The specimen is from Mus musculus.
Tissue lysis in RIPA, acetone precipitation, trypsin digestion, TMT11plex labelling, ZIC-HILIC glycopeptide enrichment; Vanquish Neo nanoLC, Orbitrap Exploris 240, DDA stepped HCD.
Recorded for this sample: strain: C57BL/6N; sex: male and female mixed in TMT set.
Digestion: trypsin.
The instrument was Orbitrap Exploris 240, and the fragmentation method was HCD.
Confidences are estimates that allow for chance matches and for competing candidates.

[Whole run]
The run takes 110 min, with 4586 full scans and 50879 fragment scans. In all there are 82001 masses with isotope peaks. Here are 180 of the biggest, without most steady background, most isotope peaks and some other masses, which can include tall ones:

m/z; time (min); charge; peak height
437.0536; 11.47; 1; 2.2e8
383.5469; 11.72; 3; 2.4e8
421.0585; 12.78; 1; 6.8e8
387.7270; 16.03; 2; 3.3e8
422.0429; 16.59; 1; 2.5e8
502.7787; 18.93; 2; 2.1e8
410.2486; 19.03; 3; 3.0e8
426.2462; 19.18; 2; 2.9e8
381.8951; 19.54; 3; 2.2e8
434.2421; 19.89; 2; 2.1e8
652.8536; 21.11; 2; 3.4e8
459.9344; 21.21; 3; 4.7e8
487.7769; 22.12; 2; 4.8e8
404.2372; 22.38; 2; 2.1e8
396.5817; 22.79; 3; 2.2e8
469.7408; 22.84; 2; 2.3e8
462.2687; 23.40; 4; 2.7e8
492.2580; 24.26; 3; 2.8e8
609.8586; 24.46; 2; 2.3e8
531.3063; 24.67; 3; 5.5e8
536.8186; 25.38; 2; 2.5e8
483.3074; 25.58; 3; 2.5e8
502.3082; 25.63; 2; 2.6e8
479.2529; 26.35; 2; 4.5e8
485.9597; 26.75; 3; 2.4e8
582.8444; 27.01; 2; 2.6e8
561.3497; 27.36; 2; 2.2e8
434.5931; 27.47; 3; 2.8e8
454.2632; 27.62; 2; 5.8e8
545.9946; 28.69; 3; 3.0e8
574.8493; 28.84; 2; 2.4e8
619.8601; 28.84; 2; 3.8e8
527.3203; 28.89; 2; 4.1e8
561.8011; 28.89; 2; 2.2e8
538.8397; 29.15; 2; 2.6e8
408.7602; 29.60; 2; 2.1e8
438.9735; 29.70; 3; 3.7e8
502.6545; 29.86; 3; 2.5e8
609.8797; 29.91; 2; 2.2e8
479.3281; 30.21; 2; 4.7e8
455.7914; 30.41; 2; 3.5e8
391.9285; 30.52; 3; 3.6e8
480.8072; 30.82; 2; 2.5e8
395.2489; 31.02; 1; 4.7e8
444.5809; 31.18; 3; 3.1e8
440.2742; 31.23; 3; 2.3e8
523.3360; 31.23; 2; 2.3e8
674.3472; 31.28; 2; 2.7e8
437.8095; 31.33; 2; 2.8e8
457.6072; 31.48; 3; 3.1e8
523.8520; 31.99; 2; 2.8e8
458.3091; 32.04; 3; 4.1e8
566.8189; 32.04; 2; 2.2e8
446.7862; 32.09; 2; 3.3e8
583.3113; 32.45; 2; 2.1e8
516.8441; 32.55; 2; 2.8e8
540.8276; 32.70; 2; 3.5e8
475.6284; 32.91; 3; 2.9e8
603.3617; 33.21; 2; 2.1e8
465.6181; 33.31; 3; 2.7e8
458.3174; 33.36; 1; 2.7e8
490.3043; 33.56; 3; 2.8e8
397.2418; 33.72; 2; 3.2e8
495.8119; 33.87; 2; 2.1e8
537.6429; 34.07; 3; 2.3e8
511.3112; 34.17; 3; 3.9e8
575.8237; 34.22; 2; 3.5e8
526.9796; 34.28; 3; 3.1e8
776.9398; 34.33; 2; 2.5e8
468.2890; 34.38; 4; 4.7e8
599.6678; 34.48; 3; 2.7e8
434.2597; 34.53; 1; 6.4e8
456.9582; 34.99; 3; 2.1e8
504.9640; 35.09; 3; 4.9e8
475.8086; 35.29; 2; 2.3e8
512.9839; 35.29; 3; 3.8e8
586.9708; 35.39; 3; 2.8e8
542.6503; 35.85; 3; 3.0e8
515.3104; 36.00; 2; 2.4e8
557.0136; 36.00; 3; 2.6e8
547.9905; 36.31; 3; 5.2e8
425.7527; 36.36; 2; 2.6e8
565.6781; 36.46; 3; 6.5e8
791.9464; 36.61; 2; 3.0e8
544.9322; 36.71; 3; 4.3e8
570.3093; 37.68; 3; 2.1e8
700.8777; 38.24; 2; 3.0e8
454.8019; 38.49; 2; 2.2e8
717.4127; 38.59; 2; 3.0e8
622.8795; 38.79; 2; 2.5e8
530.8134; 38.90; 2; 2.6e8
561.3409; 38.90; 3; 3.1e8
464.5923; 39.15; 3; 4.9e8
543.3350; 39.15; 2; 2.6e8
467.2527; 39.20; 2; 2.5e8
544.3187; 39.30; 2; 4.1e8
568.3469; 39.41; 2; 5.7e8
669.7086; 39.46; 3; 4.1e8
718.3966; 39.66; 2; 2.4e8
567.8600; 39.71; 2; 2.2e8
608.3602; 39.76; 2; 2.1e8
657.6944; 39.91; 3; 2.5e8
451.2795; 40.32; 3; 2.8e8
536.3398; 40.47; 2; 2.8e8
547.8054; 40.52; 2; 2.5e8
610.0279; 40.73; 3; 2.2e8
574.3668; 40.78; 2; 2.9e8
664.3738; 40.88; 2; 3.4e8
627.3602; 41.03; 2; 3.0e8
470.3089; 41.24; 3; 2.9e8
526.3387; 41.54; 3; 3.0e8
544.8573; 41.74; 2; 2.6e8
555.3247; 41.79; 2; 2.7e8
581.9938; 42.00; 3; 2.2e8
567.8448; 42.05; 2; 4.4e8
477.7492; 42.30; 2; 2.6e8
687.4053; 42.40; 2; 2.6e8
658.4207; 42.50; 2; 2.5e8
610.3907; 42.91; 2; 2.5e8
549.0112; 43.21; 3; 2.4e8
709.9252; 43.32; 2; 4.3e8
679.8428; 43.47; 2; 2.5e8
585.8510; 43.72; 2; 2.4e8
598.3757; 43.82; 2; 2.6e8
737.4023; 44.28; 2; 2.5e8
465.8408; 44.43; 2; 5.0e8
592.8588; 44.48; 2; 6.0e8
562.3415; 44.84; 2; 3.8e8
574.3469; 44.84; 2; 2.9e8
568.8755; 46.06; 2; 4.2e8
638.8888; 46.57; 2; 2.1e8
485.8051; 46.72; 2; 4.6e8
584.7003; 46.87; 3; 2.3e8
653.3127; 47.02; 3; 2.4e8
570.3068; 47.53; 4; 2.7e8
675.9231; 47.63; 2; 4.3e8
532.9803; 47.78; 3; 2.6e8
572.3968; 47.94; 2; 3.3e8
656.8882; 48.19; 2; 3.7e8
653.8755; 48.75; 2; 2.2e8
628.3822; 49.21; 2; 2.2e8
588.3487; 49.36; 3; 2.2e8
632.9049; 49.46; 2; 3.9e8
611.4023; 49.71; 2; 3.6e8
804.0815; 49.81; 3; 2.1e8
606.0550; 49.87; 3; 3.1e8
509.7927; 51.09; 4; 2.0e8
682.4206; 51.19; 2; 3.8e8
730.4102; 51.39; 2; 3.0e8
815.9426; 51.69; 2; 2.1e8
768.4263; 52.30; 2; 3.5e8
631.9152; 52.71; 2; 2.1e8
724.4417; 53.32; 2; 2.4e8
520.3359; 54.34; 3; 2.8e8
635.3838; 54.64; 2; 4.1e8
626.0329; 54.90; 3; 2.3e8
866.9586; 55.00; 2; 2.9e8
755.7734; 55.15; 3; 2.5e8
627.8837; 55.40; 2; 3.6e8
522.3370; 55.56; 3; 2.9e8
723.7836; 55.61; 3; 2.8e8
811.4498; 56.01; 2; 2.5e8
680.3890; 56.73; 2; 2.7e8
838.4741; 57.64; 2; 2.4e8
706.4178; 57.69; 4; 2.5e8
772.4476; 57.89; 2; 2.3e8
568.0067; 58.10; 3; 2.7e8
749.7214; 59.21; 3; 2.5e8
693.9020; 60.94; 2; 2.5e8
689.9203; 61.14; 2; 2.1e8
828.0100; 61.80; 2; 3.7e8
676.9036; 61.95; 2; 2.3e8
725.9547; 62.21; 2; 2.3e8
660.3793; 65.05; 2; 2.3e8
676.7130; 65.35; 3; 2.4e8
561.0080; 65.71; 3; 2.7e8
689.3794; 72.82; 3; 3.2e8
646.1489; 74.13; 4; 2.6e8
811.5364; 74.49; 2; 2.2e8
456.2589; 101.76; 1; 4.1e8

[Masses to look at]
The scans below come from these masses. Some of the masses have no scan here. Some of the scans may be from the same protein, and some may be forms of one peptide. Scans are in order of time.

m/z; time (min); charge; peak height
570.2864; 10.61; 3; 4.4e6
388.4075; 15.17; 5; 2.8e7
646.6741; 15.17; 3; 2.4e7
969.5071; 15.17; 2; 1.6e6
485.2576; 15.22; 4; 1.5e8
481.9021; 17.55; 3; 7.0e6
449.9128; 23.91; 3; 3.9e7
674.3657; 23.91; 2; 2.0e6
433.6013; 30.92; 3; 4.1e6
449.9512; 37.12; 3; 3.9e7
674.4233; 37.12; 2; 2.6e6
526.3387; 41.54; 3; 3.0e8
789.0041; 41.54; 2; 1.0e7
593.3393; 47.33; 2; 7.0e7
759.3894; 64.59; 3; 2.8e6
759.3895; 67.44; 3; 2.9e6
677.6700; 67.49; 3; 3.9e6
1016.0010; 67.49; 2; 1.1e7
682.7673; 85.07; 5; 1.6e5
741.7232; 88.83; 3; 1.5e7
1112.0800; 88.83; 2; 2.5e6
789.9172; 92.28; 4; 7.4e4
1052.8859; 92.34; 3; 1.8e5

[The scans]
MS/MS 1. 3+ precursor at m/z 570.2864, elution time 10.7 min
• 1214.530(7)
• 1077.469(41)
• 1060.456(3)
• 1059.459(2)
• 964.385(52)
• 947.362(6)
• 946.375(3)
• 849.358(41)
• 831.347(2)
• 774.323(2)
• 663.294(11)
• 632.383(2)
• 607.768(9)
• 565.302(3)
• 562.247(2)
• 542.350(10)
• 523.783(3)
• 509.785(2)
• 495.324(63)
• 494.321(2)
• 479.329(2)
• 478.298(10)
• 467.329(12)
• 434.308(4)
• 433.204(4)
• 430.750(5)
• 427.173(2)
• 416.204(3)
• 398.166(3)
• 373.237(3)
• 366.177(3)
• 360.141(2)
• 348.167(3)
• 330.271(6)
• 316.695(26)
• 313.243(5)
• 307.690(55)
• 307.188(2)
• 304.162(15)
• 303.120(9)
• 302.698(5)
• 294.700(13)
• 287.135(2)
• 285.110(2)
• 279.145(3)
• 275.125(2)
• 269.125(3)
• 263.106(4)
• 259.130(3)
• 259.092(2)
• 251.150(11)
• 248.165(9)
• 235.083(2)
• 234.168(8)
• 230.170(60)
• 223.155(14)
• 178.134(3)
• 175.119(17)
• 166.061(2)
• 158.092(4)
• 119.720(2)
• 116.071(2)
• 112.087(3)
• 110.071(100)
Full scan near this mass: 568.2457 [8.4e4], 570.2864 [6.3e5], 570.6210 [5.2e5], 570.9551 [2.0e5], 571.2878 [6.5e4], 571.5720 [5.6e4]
Interpretation: [TMT6plex]-KHHLDGETEEER (75%) or K[TMT6plex]HHLDGETEEER (20%)
Source protein: Glutathione S-transferase Mu 1 (Gstm1, P10649)
Fragments explained for the leading candidate: 110.07 is immonium H; 112.09 is immonium R-NH3; 158.09 is y1-NH3; 175.12 is y1; 223.16 is internal HL-CO; 230.17 is whole tag; 248.17 is b2++; 251.15 is internal HL; 259.09 is internal EE; 275.13 is internal HH; 287.14 is y2-NH3; 304.16 is y2; 307.69 is b3-H2O++; 316.70 is b3++; 330.27 is a1; 360.14 is internal ETE; 366.18 is internal HLD; 373.24 is b4++; 430.75 is b5++; 433.20 is y3; 467.33 is a2; 478.30 is b2-NH3; 495.32 is b2; 523.78 is b7++; 562.25 is y4; 565.30 is b8-H2O++; 607.77 is y10++; 632.38 is b3; 663.29 is y5; 774.32 is y6-H2O; 831.35 is y7-H2O; 849.36 is y7; 946.38 is y8-H2O; 947.36 is y8-NH3; 964.39 is y8; 1059.46 is y9-H2O; 1060.46 is y9-H2O M+1; 1077.47 is y9; 1214.53 is y10

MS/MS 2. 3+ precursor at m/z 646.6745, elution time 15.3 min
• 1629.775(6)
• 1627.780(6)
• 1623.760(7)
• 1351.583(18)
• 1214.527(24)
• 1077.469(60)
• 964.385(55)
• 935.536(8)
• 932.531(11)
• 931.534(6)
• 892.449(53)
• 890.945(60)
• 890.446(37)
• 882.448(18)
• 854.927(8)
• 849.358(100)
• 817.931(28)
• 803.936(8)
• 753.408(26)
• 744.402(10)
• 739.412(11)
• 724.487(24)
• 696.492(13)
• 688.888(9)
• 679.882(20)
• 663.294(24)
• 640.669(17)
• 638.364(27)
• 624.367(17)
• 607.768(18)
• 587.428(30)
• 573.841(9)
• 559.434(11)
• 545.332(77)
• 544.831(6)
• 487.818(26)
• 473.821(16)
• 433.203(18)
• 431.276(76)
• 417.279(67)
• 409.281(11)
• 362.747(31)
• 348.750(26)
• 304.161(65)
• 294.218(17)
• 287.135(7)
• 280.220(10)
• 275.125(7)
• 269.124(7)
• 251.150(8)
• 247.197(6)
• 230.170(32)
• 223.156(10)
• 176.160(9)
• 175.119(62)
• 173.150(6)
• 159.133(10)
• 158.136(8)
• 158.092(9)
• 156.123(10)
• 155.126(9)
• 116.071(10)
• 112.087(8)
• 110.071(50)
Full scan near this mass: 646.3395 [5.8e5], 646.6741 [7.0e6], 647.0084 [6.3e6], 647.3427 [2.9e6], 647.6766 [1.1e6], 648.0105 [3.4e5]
Interpretation: [TMT6plex]-K[TMT6plex]HHLDGETEEER (99%)
Source protein: Glutathione S-transferase Mu 1 (Gstm1, P10649)
Peaks accounted for: 110.07 is immonium H; 112.09 is immonium R-NH3; 158.09 is y1-NH3; 175.12 is y1; 223.16 is internal HL-CO; 230.17 is whole tag; 251.15 is internal HL; 275.13 is internal HH; 287.14 is y2-NH3; 294.22 is b1++; 304.16 is y2; 362.75 is b2++; 431.28 is b3++; 433.20 is y3; 487.82 is b4++; 545.33 is b5++; 559.43 is a1; 573.84 is b6++; 587.43 is b1; 607.77 is y10++; 638.36 is b7++; 640.67 is prec-H2O+++; 663.29 is y5; 679.88 is b8-H2O++; 688.89 is b8++; 696.49 is a2; 724.49 is b2; 744.40 is b9-H2O++; 753.41 is b9++; 817.93 is b10++; 849.36 is y7; 882.45 is b11++; 964.39 is y8; 1077.47 is y9; 1214.53 is y10; 1351.58 is y11

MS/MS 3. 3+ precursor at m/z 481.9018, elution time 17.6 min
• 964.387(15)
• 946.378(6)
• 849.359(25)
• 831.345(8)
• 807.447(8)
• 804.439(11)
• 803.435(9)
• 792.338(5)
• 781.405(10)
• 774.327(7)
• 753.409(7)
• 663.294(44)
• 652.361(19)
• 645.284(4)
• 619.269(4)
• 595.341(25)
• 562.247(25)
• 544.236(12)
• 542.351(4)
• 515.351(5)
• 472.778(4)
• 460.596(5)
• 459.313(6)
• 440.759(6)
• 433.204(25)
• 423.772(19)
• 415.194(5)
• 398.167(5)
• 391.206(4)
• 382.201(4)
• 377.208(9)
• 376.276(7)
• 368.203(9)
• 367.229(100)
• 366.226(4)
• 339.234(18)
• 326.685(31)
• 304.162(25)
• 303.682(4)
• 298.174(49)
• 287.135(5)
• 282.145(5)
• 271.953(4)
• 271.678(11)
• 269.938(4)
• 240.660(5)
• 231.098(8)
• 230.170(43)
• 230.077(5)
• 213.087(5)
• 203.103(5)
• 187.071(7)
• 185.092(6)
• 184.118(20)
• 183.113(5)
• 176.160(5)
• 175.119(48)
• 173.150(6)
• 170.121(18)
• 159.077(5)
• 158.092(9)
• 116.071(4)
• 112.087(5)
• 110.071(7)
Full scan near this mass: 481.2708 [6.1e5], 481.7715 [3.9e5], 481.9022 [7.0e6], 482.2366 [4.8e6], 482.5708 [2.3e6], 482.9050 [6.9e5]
Compared with scan 2, the neutral mass is about 494.32 Da lighter. Recurring here: that scan's y1, y2, y3, y5, y7 and y8. Moved by the same mass, divided by the ion's charge: that scan's b3++ to 184.12 (b1++ here), b4++ to 240.66 (b2++ here), b5++ to 298.17 (b3++ here), b6++ to 326.69 (b4++ here), b7++ to 391.21 (b5++ here).
Interpretation: [TMT6plex]-HLDGETEEER (99%)
Source protein: Glutathione S-transferase Mu 1 (Gstm1, P10649)
Peaks accounted for: 110.07 is immonium H; 112.09 is immonium R-NH3; 158.09 is y1-NH3; 159.08 is internal GE-CO; 175.12 is y1; 184.12 is b1++; 187.07 is internal GE; 203.10 is internal ET-CO; 213.09 is internal ET-H2O; 230.17 is whole tag; 231.10 is internal ET; 240.66 is b2++; 287.14 is y2-NH3; 298.17 is b3++; 304.16 is y2; 326.69 is b4++; 339.23 is a1; 367.23 is b1; 382.20 is b5-H2O++; 391.21 is b5++; 415.19 is y3-H2O; 433.20 is y3; 544.24 is y4-H2O; 562.25 is y4; 595.34 is b3; 645.28 is y5-H2O; 652.36 is b4; 663.29 is y5; 753.41 is a5; 774.33 is y6-H2O; 781.41 is b5; 792.34 is y6; 831.35 is y7-H2O; 849.36 is y7; 946.38 is y8-H2O; 964.39 is y8

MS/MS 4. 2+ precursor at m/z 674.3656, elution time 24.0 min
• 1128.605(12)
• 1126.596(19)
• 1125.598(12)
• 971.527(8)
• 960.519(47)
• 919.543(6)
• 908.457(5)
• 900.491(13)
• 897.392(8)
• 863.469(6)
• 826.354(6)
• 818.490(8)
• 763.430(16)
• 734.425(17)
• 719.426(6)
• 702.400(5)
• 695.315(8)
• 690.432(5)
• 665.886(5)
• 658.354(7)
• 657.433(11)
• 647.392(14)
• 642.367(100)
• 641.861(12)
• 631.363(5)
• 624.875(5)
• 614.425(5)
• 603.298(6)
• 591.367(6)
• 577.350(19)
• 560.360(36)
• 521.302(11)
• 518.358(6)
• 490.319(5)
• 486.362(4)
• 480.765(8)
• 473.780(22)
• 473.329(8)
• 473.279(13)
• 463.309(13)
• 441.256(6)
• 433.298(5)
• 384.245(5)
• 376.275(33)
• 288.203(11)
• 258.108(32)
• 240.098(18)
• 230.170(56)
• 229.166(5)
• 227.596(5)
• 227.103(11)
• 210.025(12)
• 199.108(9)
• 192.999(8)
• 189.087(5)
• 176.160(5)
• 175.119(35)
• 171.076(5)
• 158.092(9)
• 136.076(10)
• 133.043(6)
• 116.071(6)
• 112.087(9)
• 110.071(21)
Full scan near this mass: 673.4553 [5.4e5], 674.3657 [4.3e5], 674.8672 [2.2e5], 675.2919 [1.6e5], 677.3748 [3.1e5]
Interpretation: [TMT6plex]-M[Oxidation]AHWSNK[TMT6plex] (90%)
Source protein: Glutathione S-transferase Mu 1 (Gstm1, P10649)
Peaks accounted for: 110.07 is immonium H; 230.17 is whole tag; 376.28 is y1; 384.25 is b2-CH4SO; 490.32 is y2; 521.30 is b3-CH4SO; 577.35 is y3; 642.37 is prec-CH4SO++; 763.43 is y4; 900.49 is y5; 908.46 is b6-CH4SO; 971.53 is y6

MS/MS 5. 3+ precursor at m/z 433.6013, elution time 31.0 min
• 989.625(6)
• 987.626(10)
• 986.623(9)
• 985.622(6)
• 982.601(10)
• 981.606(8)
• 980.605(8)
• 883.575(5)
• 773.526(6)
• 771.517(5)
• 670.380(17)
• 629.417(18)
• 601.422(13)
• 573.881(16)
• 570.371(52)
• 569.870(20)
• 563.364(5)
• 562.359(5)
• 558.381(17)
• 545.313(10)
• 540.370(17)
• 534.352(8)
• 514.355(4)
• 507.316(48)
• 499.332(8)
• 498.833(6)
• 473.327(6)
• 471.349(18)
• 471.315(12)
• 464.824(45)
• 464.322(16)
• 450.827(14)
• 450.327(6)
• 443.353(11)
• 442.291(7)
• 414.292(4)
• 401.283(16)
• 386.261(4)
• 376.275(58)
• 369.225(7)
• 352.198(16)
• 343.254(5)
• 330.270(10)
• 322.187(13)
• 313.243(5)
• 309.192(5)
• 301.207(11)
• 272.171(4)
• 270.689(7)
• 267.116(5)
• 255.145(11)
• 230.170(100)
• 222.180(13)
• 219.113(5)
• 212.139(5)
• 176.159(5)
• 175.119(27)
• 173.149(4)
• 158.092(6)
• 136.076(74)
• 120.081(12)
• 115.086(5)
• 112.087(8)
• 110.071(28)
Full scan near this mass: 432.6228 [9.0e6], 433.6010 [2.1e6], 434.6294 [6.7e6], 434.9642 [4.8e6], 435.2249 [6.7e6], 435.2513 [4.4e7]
Interpretation: K[TMT6plex]ISAYMK[TMT6plex] (80%)
Source protein: Glutathione S-transferase Mu 1 (Gstm1, P10649) (or a close relative), if the peptide is right
Peaks accounted for: 136.08 is immonium Y; 230.17 is whole tag; 270.69 is b3-H2O++; 330.27 is a1; 376.28 is y1; 443.35 is a2; 471.35 is b2; 507.32 is y2; 540.37 is b3-H2O; 558.38 is b3; 601.42 is a4; 629.42 is b4; 670.38 is y3

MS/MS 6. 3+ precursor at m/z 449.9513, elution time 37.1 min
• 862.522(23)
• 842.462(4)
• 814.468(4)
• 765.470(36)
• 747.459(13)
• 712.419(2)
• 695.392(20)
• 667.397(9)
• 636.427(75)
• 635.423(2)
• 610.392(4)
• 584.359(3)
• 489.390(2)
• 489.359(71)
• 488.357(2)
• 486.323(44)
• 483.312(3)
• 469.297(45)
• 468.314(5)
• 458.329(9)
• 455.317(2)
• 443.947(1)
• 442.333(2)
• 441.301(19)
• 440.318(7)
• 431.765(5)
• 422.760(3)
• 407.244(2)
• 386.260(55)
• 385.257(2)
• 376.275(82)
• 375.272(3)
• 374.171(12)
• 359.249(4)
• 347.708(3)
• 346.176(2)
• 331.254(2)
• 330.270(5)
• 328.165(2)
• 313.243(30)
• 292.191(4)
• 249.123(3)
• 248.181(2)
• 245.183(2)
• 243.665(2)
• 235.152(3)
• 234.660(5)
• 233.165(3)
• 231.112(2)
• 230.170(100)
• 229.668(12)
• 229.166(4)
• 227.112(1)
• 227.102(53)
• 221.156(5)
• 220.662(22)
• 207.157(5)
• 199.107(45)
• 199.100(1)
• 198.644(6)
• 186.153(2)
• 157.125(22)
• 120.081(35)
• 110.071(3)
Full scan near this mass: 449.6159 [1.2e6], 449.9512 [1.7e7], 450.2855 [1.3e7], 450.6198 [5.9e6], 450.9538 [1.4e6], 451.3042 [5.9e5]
Interpretation: QK[TMT6plex]PEFLK[TMT6plex] (99%)
Source protein: Glutathione S-transferase Mu 1 (Gstm1, P10649) (or a close relative)
Peaks accounted for: 120.08 is immonium F; 199.11 is internal PE-CO; 227.10 is internal PE; 230.17 is whole tag; 234.66 is b2-H2O++; 235.15 is b2-NH3++; 243.67 is b2++; 245.18 is y2++; 292.19 is b3++; 347.71 is b4-H2O++; 359.25 is y1-NH3; 374.17 is internal PEF; 376.28 is y1; 422.76 is y5-H2O++; 431.77 is y5++; 443.95 is prec-H2O+++; 455.32 is internal K[TMT6plex]P; 458.33 is a2; 468.31 is b2-H2O; 469.30 is b2-NH3; 486.32 is b2; 489.36 is y2; 584.36 is internal K[TMT6plex]PE; 610.39 is y6++; 636.43 is y3; 695.39 is b4-NH3; 712.42 is b4; 747.46 is y4-H2O; 765.47 is y4; 842.46 is b5-NH3; 862.52 is y5

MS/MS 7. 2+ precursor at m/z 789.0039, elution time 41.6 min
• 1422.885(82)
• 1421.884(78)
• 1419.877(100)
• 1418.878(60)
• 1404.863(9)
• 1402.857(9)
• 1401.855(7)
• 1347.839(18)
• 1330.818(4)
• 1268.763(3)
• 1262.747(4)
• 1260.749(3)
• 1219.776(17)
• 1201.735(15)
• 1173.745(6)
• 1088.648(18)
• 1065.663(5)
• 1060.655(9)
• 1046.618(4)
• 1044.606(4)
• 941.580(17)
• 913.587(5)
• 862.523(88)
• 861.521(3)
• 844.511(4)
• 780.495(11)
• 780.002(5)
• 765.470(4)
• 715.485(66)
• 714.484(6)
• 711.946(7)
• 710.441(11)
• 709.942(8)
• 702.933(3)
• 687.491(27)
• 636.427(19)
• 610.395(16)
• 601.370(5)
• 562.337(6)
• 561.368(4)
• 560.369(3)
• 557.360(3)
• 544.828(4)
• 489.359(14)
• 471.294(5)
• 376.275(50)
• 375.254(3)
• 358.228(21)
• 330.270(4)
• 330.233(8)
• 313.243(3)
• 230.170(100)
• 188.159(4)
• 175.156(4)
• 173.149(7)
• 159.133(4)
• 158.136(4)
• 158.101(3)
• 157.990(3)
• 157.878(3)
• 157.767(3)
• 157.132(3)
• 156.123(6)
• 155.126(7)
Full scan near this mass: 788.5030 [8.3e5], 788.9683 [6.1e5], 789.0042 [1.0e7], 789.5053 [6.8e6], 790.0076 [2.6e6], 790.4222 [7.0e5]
Compared with scan 6, the neutral mass is about 229.16 Da heavier. Recurring here: scan 6's y1, y2, y3, y4, y5 and y6++. Moved by the same mass: scan 6's b2 to 715.49, b4 to 941.58.
Interpretation: [TMT6plex]-QK[TMT6plex]PEFLK[TMT6plex] (99%)
Source protein: Glutathione S-transferase Mu 1 (Gstm1, P10649) (or a close relative)
Peaks accounted for: 230.17 is whole tag; 330.23 is a1; 358.23 is b1; 376.28 is y1; 471.29 is b4++; 489.36 is y2; 544.83 is b5++; 601.37 is b6++; 610.40 is y6++; 636.43 is y3; 687.49 is a2; 715.49 is b2; 765.47 is y4; 780.00 is prec-H2O++; 780.50 is prec-NH3++; 844.51 is y5-H2O; 862.52 is y5; 913.59 is a4; 941.58 is b4; 1060.66 is a5; 1088.65 is b5; 1173.75 is a6; 1201.74 is b6; 1219.78 is y6

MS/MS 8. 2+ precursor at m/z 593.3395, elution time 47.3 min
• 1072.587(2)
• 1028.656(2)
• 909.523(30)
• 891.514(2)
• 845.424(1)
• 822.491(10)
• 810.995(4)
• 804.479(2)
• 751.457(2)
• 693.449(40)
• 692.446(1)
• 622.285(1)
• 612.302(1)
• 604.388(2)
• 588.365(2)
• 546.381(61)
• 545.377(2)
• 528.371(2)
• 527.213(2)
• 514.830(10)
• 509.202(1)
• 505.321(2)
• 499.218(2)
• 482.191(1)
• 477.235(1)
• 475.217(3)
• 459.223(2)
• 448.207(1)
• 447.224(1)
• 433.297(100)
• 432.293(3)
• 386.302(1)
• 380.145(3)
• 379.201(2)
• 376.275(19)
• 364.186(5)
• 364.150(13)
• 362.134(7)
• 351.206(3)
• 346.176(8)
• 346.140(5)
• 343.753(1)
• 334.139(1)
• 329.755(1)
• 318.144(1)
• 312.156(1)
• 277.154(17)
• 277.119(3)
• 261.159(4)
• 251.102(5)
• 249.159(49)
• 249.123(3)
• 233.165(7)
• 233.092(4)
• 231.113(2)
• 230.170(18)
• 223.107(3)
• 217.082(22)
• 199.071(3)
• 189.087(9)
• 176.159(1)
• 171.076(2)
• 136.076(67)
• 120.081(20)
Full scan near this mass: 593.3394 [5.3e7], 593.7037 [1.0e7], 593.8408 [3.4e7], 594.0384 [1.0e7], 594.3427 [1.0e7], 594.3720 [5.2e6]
Interpretation: LYSEFLGK[TMT6plex] (99%)
Source protein: Glutathione S-transferase Mu 1 (Gstm1, P10649) (or a close relative)
Peaks accounted for: 120.08 is immonium F; 136.08 is immonium Y; 189.09 is internal SE-CO; 199.07 is internal SE-H2O; 217.08 is internal SE; 223.11 is internal YS-CO; 230.17 is whole tag; 233.09 is internal YS-H2O; 233.17 is internal FL-CO; 249.12 is internal EF-CO; 249.16 is a2; 251.10 is internal YS; 261.16 is internal FL; 277.12 is internal EF; 277.15 is b2; 346.14 is internal SEF-H2O; 346.18 is b3-H2O; 362.13 is internal YSE-H2O; 364.15 is internal SEF; 364.19 is b3; 376.28 is y1; 380.15 is internal YSE; 433.30 is y2; 447.22 is internal EFLG; 475.22 is b4-H2O; 477.24 is internal SEFL; 527.21 is internal YSEF; 528.37 is y3-H2O; 546.38 is y3; 622.29 is b5-H2O; 693.45 is y4; 804.48 is y5-H2O; 822.49 is y5; 891.51 is y6-H2O; 909.52 is y6; 1072.59 is y7

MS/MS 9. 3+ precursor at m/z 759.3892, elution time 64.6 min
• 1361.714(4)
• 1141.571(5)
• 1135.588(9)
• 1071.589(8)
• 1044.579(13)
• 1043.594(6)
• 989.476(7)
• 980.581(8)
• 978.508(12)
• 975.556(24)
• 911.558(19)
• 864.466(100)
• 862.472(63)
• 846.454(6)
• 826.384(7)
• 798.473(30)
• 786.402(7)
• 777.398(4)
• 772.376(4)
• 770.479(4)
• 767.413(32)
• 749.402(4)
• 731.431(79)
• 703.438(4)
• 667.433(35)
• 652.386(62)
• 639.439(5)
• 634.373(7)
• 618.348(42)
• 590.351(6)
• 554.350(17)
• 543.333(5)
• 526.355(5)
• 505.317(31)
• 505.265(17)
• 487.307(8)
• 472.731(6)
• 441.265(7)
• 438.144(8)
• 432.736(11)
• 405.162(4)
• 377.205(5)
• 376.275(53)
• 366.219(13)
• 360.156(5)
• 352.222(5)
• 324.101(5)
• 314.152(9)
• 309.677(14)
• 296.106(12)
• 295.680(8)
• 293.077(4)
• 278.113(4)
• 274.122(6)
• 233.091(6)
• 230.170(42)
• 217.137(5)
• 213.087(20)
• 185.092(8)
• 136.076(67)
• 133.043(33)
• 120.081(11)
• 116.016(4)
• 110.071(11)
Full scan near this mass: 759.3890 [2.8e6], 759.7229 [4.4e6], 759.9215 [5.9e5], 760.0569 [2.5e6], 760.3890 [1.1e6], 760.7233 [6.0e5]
Interpretation: [TMT6plex]-M[Oxidation]QLIMLC[Carbamidomethyl]YNPDFEK[TMT6plex] (99%)
Source protein: Glutathione S-transferase Mu 1 (Gstm1, P10649)
Peaks accounted for: 120.08 is immonium F; 133.04 is immonium C(cam); 136.08 is immonium Y; 185.09 is internal PD-CO; 213.09 is internal PD; 230.17 is whole tag; 274.12 is internal LC[Carbamidomethyl]; 278.11 is internal YN; 296.11 is internal C[Carbamidomethyl]Y-CO; 324.10 is internal C[Carbamidomethyl]Y; 360.16 is internal PDF; 376.28 is y1; 377.21 is b1; 405.16 is internal MLC[Carbamidomethyl]; 432.74 is y5++; 438.14 is internal C[Carbamidomethyl]YN; 441.27 is b2-CH4SO; 487.31 is y2-H2O; 505.27 is b2; 505.32 is y2; 554.35 is b3-CH4SO; 590.35 is a3; 618.35 is b3; 634.37 is y3-H2O; 652.39 is y3; 667.43 is b4-CH4SO; 703.44 is a4; 731.43 is b4; 749.40 is y4-H2O; 767.41 is y4; 798.47 is b5-CH4SO; 846.45 is y5-H2O; 862.47 is b5; 864.47 is y5; 911.56 is b6-CH4SO; 975.56 is b6; 978.51 is y6; 1071.59 is b7-CH4SO; 1135.59 is b7; 1141.57 is y7

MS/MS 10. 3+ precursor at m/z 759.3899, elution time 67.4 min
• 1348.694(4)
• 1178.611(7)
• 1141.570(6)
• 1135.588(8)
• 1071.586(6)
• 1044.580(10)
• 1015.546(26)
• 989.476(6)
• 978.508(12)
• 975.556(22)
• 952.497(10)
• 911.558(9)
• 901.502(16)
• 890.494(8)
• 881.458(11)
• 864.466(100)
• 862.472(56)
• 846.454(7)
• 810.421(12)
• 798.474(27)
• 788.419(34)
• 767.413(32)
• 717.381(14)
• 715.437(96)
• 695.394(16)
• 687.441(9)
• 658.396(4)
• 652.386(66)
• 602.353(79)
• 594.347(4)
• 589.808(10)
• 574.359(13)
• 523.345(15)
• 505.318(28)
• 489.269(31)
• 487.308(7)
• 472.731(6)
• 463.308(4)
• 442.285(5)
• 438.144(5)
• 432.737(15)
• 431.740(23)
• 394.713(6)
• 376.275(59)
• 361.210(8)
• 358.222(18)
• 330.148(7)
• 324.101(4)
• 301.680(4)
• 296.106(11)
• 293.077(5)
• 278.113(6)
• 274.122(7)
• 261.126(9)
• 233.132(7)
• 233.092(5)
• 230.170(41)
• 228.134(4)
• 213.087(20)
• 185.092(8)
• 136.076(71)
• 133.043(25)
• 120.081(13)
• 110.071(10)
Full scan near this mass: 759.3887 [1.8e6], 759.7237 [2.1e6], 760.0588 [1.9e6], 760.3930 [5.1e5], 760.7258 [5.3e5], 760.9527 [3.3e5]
The same precursor as scan 9, but 3 min later. A modification may sit on another residue here, which would move the fragments between the two sites. The peaks in common include that scan's y1, y2, y3, y4, y5, y5++, y6 and y7.
Interpretation: [TMT6plex]-MQLIM[Oxidation]LC[Carbamidomethyl]YNPDFEK[TMT6plex] (99%)
Source protein: Glutathione S-transferase Mu 1 (Gstm1, P10649)
Peaks accounted for: 120.08 is immonium F; 133.04 is immonium C(cam); 136.08 is immonium Y; 185.09 is internal PD-CO; 213.09 is internal PD; 230.17 is whole tag; 233.13 is internal IM[Oxidation]-CO; 261.13 is internal IM[Oxidation]; 274.12 is internal LC[Carbamidomethyl]; 278.11 is internal YN; 296.11 is internal C[Carbamidomethyl]Y-CO; 324.10 is internal C[Carbamidomethyl]Y; 361.21 is b1; 376.28 is y1; 432.74 is y5++; 438.14 is internal C[Carbamidomethyl]YN; 487.31 is y2-H2O; 489.27 is b2; 505.32 is y2; 574.36 is a3; 602.35 is b3; 652.39 is y3; 687.44 is a4; 715.44 is b4; 767.41 is y4; 798.47 is b5-CH4SO; 846.45 is y5-H2O; 862.47 is b5; 864.47 is y5; 911.56 is b6-CH4SO; 975.56 is b6; 978.51 is y6; 1071.59 is b7-CH4SO; 1135.59 is b7; 1141.57 is y7; 1348.69 is b9-CH4SO

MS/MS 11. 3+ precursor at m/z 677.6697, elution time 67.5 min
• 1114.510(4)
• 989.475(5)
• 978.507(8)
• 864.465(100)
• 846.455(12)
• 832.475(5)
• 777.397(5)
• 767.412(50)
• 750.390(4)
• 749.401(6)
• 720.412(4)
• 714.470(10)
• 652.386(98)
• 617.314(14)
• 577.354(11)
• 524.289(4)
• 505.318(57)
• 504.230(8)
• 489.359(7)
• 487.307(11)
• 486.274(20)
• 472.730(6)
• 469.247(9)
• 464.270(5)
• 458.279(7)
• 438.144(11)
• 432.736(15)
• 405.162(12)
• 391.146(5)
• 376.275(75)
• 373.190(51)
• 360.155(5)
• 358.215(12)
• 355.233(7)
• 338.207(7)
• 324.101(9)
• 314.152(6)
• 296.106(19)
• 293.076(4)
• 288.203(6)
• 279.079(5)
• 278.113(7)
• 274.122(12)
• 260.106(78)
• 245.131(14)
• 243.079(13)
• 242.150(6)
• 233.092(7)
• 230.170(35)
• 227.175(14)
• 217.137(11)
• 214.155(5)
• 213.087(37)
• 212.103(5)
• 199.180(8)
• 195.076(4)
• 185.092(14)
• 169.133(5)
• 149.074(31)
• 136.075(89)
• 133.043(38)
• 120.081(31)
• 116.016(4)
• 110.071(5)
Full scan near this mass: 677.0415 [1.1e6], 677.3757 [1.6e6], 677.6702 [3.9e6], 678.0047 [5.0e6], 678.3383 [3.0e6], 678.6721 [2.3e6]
Relative to scan 9, this peptide measures about 245.16 Da lighter. The peaks in common include that scan's y1, y2, y3, y4, y5, y5++ and y6. Moved by the same mass: scan 9's b2 to 260.11, b3 to 373.19, b4 to 486.27, b5 to 617.31.
Interpretation: MQLIMLC[Carbamidomethyl]YNPDFEK[TMT6plex] (99%)
Source protein: Glutathione S-transferase Mu 1 (Gstm1, P10649)
Peaks accounted for: 120.08 is immonium F; 133.04 is immonium C(cam); 136.08 is immonium Y; 185.09 is internal PD-CO; 199.18 is internal LI-CO; 212.10 is internal NP; 213.09 is internal PD; 214.16 is internal QL-CO; 217.14 is internal IM-CO; 227.18 is internal LI; 230.17 is whole tag; 242.15 is internal QL; 243.08 is b2-NH3; 245.13 is internal IM; 260.11 is b2; 274.12 is internal LC[Carbamidomethyl]; 278.11 is internal YN; 296.11 is internal C[Carbamidomethyl]Y-CO; 324.10 is internal C[Carbamidomethyl]Y; 355.23 is internal QLI; 358.22 is internal LIM; 360.16 is internal PDF; 373.19 is b3; 376.28 is y1; 405.16 is internal MLC[Carbamidomethyl]; 432.74 is y5++; 438.14 is internal C[Carbamidomethyl]YN; 458.28 is a4; 469.25 is b4-NH3; 486.27 is b4; 487.31 is y2-H2O; 505.32 is y2; 617.31 is b5; 652.39 is y3; 749.40 is y4-H2O; 750.39 is y4-NH3; 767.41 is y4; 846.46 is y5-H2O; 864.47 is y5; 978.51 is y6

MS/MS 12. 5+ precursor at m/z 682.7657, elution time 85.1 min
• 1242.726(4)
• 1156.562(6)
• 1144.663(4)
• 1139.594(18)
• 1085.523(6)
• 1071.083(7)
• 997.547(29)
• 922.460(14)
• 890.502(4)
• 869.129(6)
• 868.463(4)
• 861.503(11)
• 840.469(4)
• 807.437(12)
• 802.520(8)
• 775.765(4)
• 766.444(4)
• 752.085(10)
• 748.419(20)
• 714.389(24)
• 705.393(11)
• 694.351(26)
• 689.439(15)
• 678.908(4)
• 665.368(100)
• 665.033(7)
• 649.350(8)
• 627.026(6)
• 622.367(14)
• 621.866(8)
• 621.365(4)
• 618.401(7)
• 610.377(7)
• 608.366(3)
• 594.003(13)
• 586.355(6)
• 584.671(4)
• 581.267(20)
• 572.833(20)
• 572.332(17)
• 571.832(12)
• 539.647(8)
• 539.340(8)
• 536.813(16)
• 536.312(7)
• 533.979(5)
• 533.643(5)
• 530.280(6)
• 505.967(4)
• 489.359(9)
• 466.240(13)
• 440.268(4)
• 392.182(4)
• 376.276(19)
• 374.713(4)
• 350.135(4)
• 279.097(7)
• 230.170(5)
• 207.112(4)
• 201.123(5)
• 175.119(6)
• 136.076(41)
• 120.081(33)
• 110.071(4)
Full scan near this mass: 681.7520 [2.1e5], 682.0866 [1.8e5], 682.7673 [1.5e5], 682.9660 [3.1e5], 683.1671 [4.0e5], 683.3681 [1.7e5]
Interpretation: [TMT6plex]-RPWFAGDK[TMT6plex]VTYVDFLAYDILDQYR (99%)
Source protein: Glutathione S-transferase Mu 1 (Gstm1, P10649) (or a close relative)
Peaks accounted for: 120.08 is immonium F; 136.08 is immonium Y; 175.12 is y1; 201.12 is internal VT; 230.17 is whole tag; 279.10 is internal YD; 350.14 is internal AYD; 392.18 is internal YDI; 466.24 is y3; 505.97 is b9+++; 530.28 is b7++; 539.65 is b10+++; 581.27 is y4; 594.00 is b11+++; 627.03 is b12+++; 665.37 is b13+++; 694.35 is y5; 714.39 is b14+++; 752.09 is b15+++; 775.77 is b16+++; 807.44 is y6; 868.46 is b18+++; 890.50 is b11++; 922.46 is y7; 997.55 is b13++; 1071.08 is b14++; 1085.52 is y8; 1156.56 is y9

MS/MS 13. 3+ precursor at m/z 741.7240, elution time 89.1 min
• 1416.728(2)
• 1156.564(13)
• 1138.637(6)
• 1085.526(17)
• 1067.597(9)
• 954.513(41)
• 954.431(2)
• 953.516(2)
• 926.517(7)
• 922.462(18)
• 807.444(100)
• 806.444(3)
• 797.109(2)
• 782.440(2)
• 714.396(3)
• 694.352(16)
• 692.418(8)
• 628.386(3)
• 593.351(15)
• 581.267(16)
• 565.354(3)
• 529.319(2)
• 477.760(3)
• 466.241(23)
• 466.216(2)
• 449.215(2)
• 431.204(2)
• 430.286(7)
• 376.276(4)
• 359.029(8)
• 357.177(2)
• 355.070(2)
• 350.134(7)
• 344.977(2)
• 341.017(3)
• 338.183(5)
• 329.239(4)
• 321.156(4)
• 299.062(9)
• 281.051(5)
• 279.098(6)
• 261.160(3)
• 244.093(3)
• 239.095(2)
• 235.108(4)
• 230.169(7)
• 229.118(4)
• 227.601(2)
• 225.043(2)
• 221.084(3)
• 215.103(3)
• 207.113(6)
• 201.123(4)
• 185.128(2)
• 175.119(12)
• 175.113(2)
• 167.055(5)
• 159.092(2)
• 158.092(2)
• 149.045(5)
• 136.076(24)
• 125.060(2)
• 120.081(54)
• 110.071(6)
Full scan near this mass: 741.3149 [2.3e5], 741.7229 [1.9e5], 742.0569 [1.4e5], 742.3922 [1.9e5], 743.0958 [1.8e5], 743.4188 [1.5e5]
Against scan 12, the neutral mass is about 1186.64 Da lighter. The peaks in common include scan 12's y1, y3, y4, y5, y7, y8 and y9.
Interpretation: [TMT6plex]-VTYVDFLAYDILDQYR (99%)
Source protein: Glutathione S-transferase Mu 1 (Gstm1, P10649) (or a close relative)
Peaks accounted for: 120.08 is immonium F; 136.08 is immonium Y; 158.09 is y1-NH3; 175.12 is y1; 185.13 is internal LA; 201.12 is internal DI-CO; 207.11 is internal AY-CO; 215.10 is internal VD; 229.12 is internal DI; 230.17 is whole tag; 235.11 is internal AY; 244.09 is internal DQ; 261.16 is internal FL; 279.10 is internal YD; 321.16 is y2-NH3; 329.24 is b1; 338.18 is y2; 350.13 is internal AYD; 357.18 is internal LDQ; 430.29 is b2; 449.22 is y3-NH3; 466.24 is y3; 565.35 is a3; 581.27 is y4; 593.35 is b3; 692.42 is b4; 694.35 is y5; 807.44 is b5; 922.46 is y7; 926.52 is a6; 954.51 is b6; 1067.60 is b7; 1085.53 is y8; 1138.64 is b8; 1156.56 is y9; 1416.73 is b10

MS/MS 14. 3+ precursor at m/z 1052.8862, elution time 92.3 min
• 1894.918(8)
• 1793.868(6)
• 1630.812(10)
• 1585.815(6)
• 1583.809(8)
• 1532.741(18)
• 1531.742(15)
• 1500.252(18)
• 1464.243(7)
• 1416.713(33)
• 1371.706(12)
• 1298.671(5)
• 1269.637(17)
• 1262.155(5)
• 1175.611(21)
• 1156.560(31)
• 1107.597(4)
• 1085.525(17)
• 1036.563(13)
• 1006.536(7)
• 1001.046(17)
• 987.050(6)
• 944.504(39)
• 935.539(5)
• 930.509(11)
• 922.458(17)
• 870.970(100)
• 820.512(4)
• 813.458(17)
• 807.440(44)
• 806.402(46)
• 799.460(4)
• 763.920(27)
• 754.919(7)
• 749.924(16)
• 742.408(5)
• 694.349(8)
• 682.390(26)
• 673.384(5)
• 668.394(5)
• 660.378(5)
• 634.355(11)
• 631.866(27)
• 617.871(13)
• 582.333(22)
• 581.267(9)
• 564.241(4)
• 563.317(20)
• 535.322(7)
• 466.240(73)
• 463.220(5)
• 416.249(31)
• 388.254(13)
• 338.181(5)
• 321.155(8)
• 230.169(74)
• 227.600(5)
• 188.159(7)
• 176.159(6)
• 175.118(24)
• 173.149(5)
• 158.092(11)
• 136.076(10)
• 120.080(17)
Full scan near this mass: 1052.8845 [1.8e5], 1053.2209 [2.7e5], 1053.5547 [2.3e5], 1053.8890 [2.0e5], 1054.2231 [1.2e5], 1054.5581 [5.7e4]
Compared with scan 12, this peptide measures about 253.16 Da lighter. Shared peaks include that scan's y1, y3, y4, y5, y6, y7, y8 and y9. Moved by the same mass, divided by the ion's charge: scan 12's b11++ to 763.92 (b9++ here), b13++ to 870.97 (b11++ here), b14++ to 944.50 (b12++ here).
Interpretation: [TMT6plex]-WFAGDK[TMT6plex]VTYVDFLAYDILDQYR (99%)
Source protein: Glutathione S-transferase Mu 1 (Gstm1, P10649) (or a close relative)
Peaks accounted for: 120.08 is immonium F; 136.08 is immonium Y; 158.09 is y1-NH3; 175.12 is y1; 230.17 is whole tag; 321.16 is y2-NH3; 338.18 is y2; 388.25 is a1; 416.25 is b1; 463.22 is internal LAYD; 466.24 is y3; 535.32 is a2; 563.32 is b2; 564.24 is y4-NH3; 581.27 is y4; 582.33 is b6++; 631.87 is b7++; 634.36 is b3; 673.38 is b8-H2O++; 682.39 is b8++; 694.35 is y5; 754.92 is b9-H2O++; 763.92 is b9++; 806.40 is b5; 807.44 is y6; 813.46 is b10++; 870.97 is b11++; 922.46 is y7; 944.50 is b12++; 1001.05 is b13++; 1036.56 is b14++; 1085.53 is y8; 1156.56 is y9; 1175.61 is b16++; 1262.16 is y19++; 1269.64 is y10; 1416.71 is y11; 1531.74 is y12; 1532.74 is y12 M+1; 1630.81 is y13; 1793.87 is y14; 1894.92 is y15

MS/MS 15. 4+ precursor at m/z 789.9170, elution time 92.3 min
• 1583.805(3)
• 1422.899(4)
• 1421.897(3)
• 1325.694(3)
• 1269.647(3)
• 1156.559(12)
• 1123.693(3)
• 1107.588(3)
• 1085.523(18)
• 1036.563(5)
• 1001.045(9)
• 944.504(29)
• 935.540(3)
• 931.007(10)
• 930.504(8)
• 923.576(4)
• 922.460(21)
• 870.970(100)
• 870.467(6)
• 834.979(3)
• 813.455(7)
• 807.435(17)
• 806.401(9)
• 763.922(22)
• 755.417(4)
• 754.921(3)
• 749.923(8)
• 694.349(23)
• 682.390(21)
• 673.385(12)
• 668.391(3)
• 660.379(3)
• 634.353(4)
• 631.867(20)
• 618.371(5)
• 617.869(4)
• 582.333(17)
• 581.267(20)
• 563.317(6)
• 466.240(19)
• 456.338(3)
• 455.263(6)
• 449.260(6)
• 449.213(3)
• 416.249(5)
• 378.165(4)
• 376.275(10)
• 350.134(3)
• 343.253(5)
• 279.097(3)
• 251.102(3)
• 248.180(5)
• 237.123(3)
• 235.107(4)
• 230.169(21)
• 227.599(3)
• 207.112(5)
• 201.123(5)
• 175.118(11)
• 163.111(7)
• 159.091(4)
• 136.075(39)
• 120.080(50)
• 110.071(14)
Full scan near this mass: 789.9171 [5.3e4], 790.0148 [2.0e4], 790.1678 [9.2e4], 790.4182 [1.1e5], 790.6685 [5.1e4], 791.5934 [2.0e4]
Same neutral mass as scan 14, in a different charge state and at about the same time. Recurring here: scan 14's y3, y4, y5, y6, y7, y8, y9 and y10.
Interpretation: [TMT6plex]-WFAGDK[TMT6plex]VTYVDFLAYDILDQYR (99%)
Source protein: Glutathione S-transferase Mu 1 (Gstm1, P10649) (or a close relative)
Peaks accounted for: 120.08 is immonium F; 136.08 is immonium Y; 159.09 is immonium W; 175.12 is y1; 201.12 is internal VT; 207.11 is internal AY-CO; 230.17 is whole tag; 235.11 is internal AY; 251.10 is internal YD-CO; 279.10 is internal YD; 350.13 is internal AYD; 378.17 is internal YVD; 416.25 is b1; 449.21 is y3-NH3; 466.24 is y3; 563.32 is b2; 581.27 is y4; 582.33 is b6++; 631.87 is b7++; 634.35 is b3; 673.39 is b8-H2O++; 682.39 is b8++; 694.35 is y5; 754.92 is b9-H2O++; 755.42 is b9-H2O++ M+1; 763.92 is b9++; 806.40 is b5; 807.44 is y6; 813.46 is b10++; 870.97 is b11++; 922.46 is y7; 944.50 is b12++; 1001.05 is b13++; 1036.56 is b14++; 1085.52 is y8; 1156.56 is y9; 1269.65 is y10

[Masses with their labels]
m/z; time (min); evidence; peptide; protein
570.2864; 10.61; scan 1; [TMT6plex]-KHHLDGETEEER (site uncertain); Gstm1
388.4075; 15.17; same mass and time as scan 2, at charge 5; [TMT6plex]-K[TMT6plex]HHLDGETEEER; Gstm1
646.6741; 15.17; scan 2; [TMT6plex]-K[TMT6plex]HHLDGETEEER; Gstm1
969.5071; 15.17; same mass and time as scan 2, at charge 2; [TMT6plex]-K[TMT6plex]HHLDGETEEER; Gstm1
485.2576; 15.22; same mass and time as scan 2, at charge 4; [TMT6plex]-K[TMT6plex]HHLDGETEEER; Gstm1
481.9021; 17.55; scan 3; [TMT6plex]-HLDGETEEER; Gstm1
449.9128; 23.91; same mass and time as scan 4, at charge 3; [TMT6plex]-M[Oxidation]AHWSNK[TMT6plex]; Gstm1
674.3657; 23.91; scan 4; [TMT6plex]-M[Oxidation]AHWSNK[TMT6plex]; Gstm1
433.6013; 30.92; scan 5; K[TMT6plex]ISAYMK[TMT6plex] (uncertain); Gstm1 (or a close relative), if the peptide is right
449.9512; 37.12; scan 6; QK[TMT6plex]PEFLK[TMT6plex]; Gstm1 (or a close relative)
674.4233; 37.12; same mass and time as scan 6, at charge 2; QK[TMT6plex]PEFLK[TMT6plex]; Gstm1 (or a close relative)
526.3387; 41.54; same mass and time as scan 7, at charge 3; [TMT6plex]-QK[TMT6plex]PEFLK[TMT6plex]; Gstm1 (or a close relative)
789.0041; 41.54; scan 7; [TMT6plex]-QK[TMT6plex]PEFLK[TMT6plex]; Gstm1 (or a close relative)
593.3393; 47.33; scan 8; LYSEFLGK[TMT6plex]; Gstm1 (or a close relative)
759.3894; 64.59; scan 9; [TMT6plex]-M[Oxidation]QLIMLC[Carbamidomethyl]YNPDFEK[TMT6plex]; Gstm1
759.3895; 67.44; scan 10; [TMT6plex]-MQLIM[Oxidation]LC[Carbamidomethyl]YNPDFEK[TMT6plex]; Gstm1
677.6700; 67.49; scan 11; MQLIMLC[Carbamidomethyl]YNPDFEK[TMT6plex]; Gstm1
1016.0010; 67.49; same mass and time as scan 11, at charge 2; MQLIMLC[Carbamidomethyl]YNPDFEK[TMT6plex]; Gstm1
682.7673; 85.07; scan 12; [TMT6plex]-RPWFAGDK[TMT6plex]VTYVDFLAYDILDQYR; Gstm1 (or a close relative)
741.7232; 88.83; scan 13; [TMT6plex]-VTYVDFLAYDILDQYR; Gstm1 (or a close relative)
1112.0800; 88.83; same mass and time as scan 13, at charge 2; [TMT6plex]-VTYVDFLAYDILDQYR; Gstm1 (or a close relative)
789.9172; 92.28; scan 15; [TMT6plex]-WFAGDK[TMT6plex]VTYVDFLAYDILDQYR; Gstm1 (or a close relative)
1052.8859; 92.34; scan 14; [TMT6plex]-WFAGDK[TMT6plex]VTYVDFLAYDILDQYR; Gstm1 (or a close relative)

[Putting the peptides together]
- Scans 1, 2, 3, 4, 6, 7, 8, 9, 10, 11, 12, 13, 14 and 15: 9 peptides of Glutathione S-transferase Mu 1 (Gstm1, P10649). These scans cover residues 83-94, 109-129, 137-168 and 212-218 of its 218 residues. 5 of the peptides could also come from a close relative. Scan 5 may belong here too.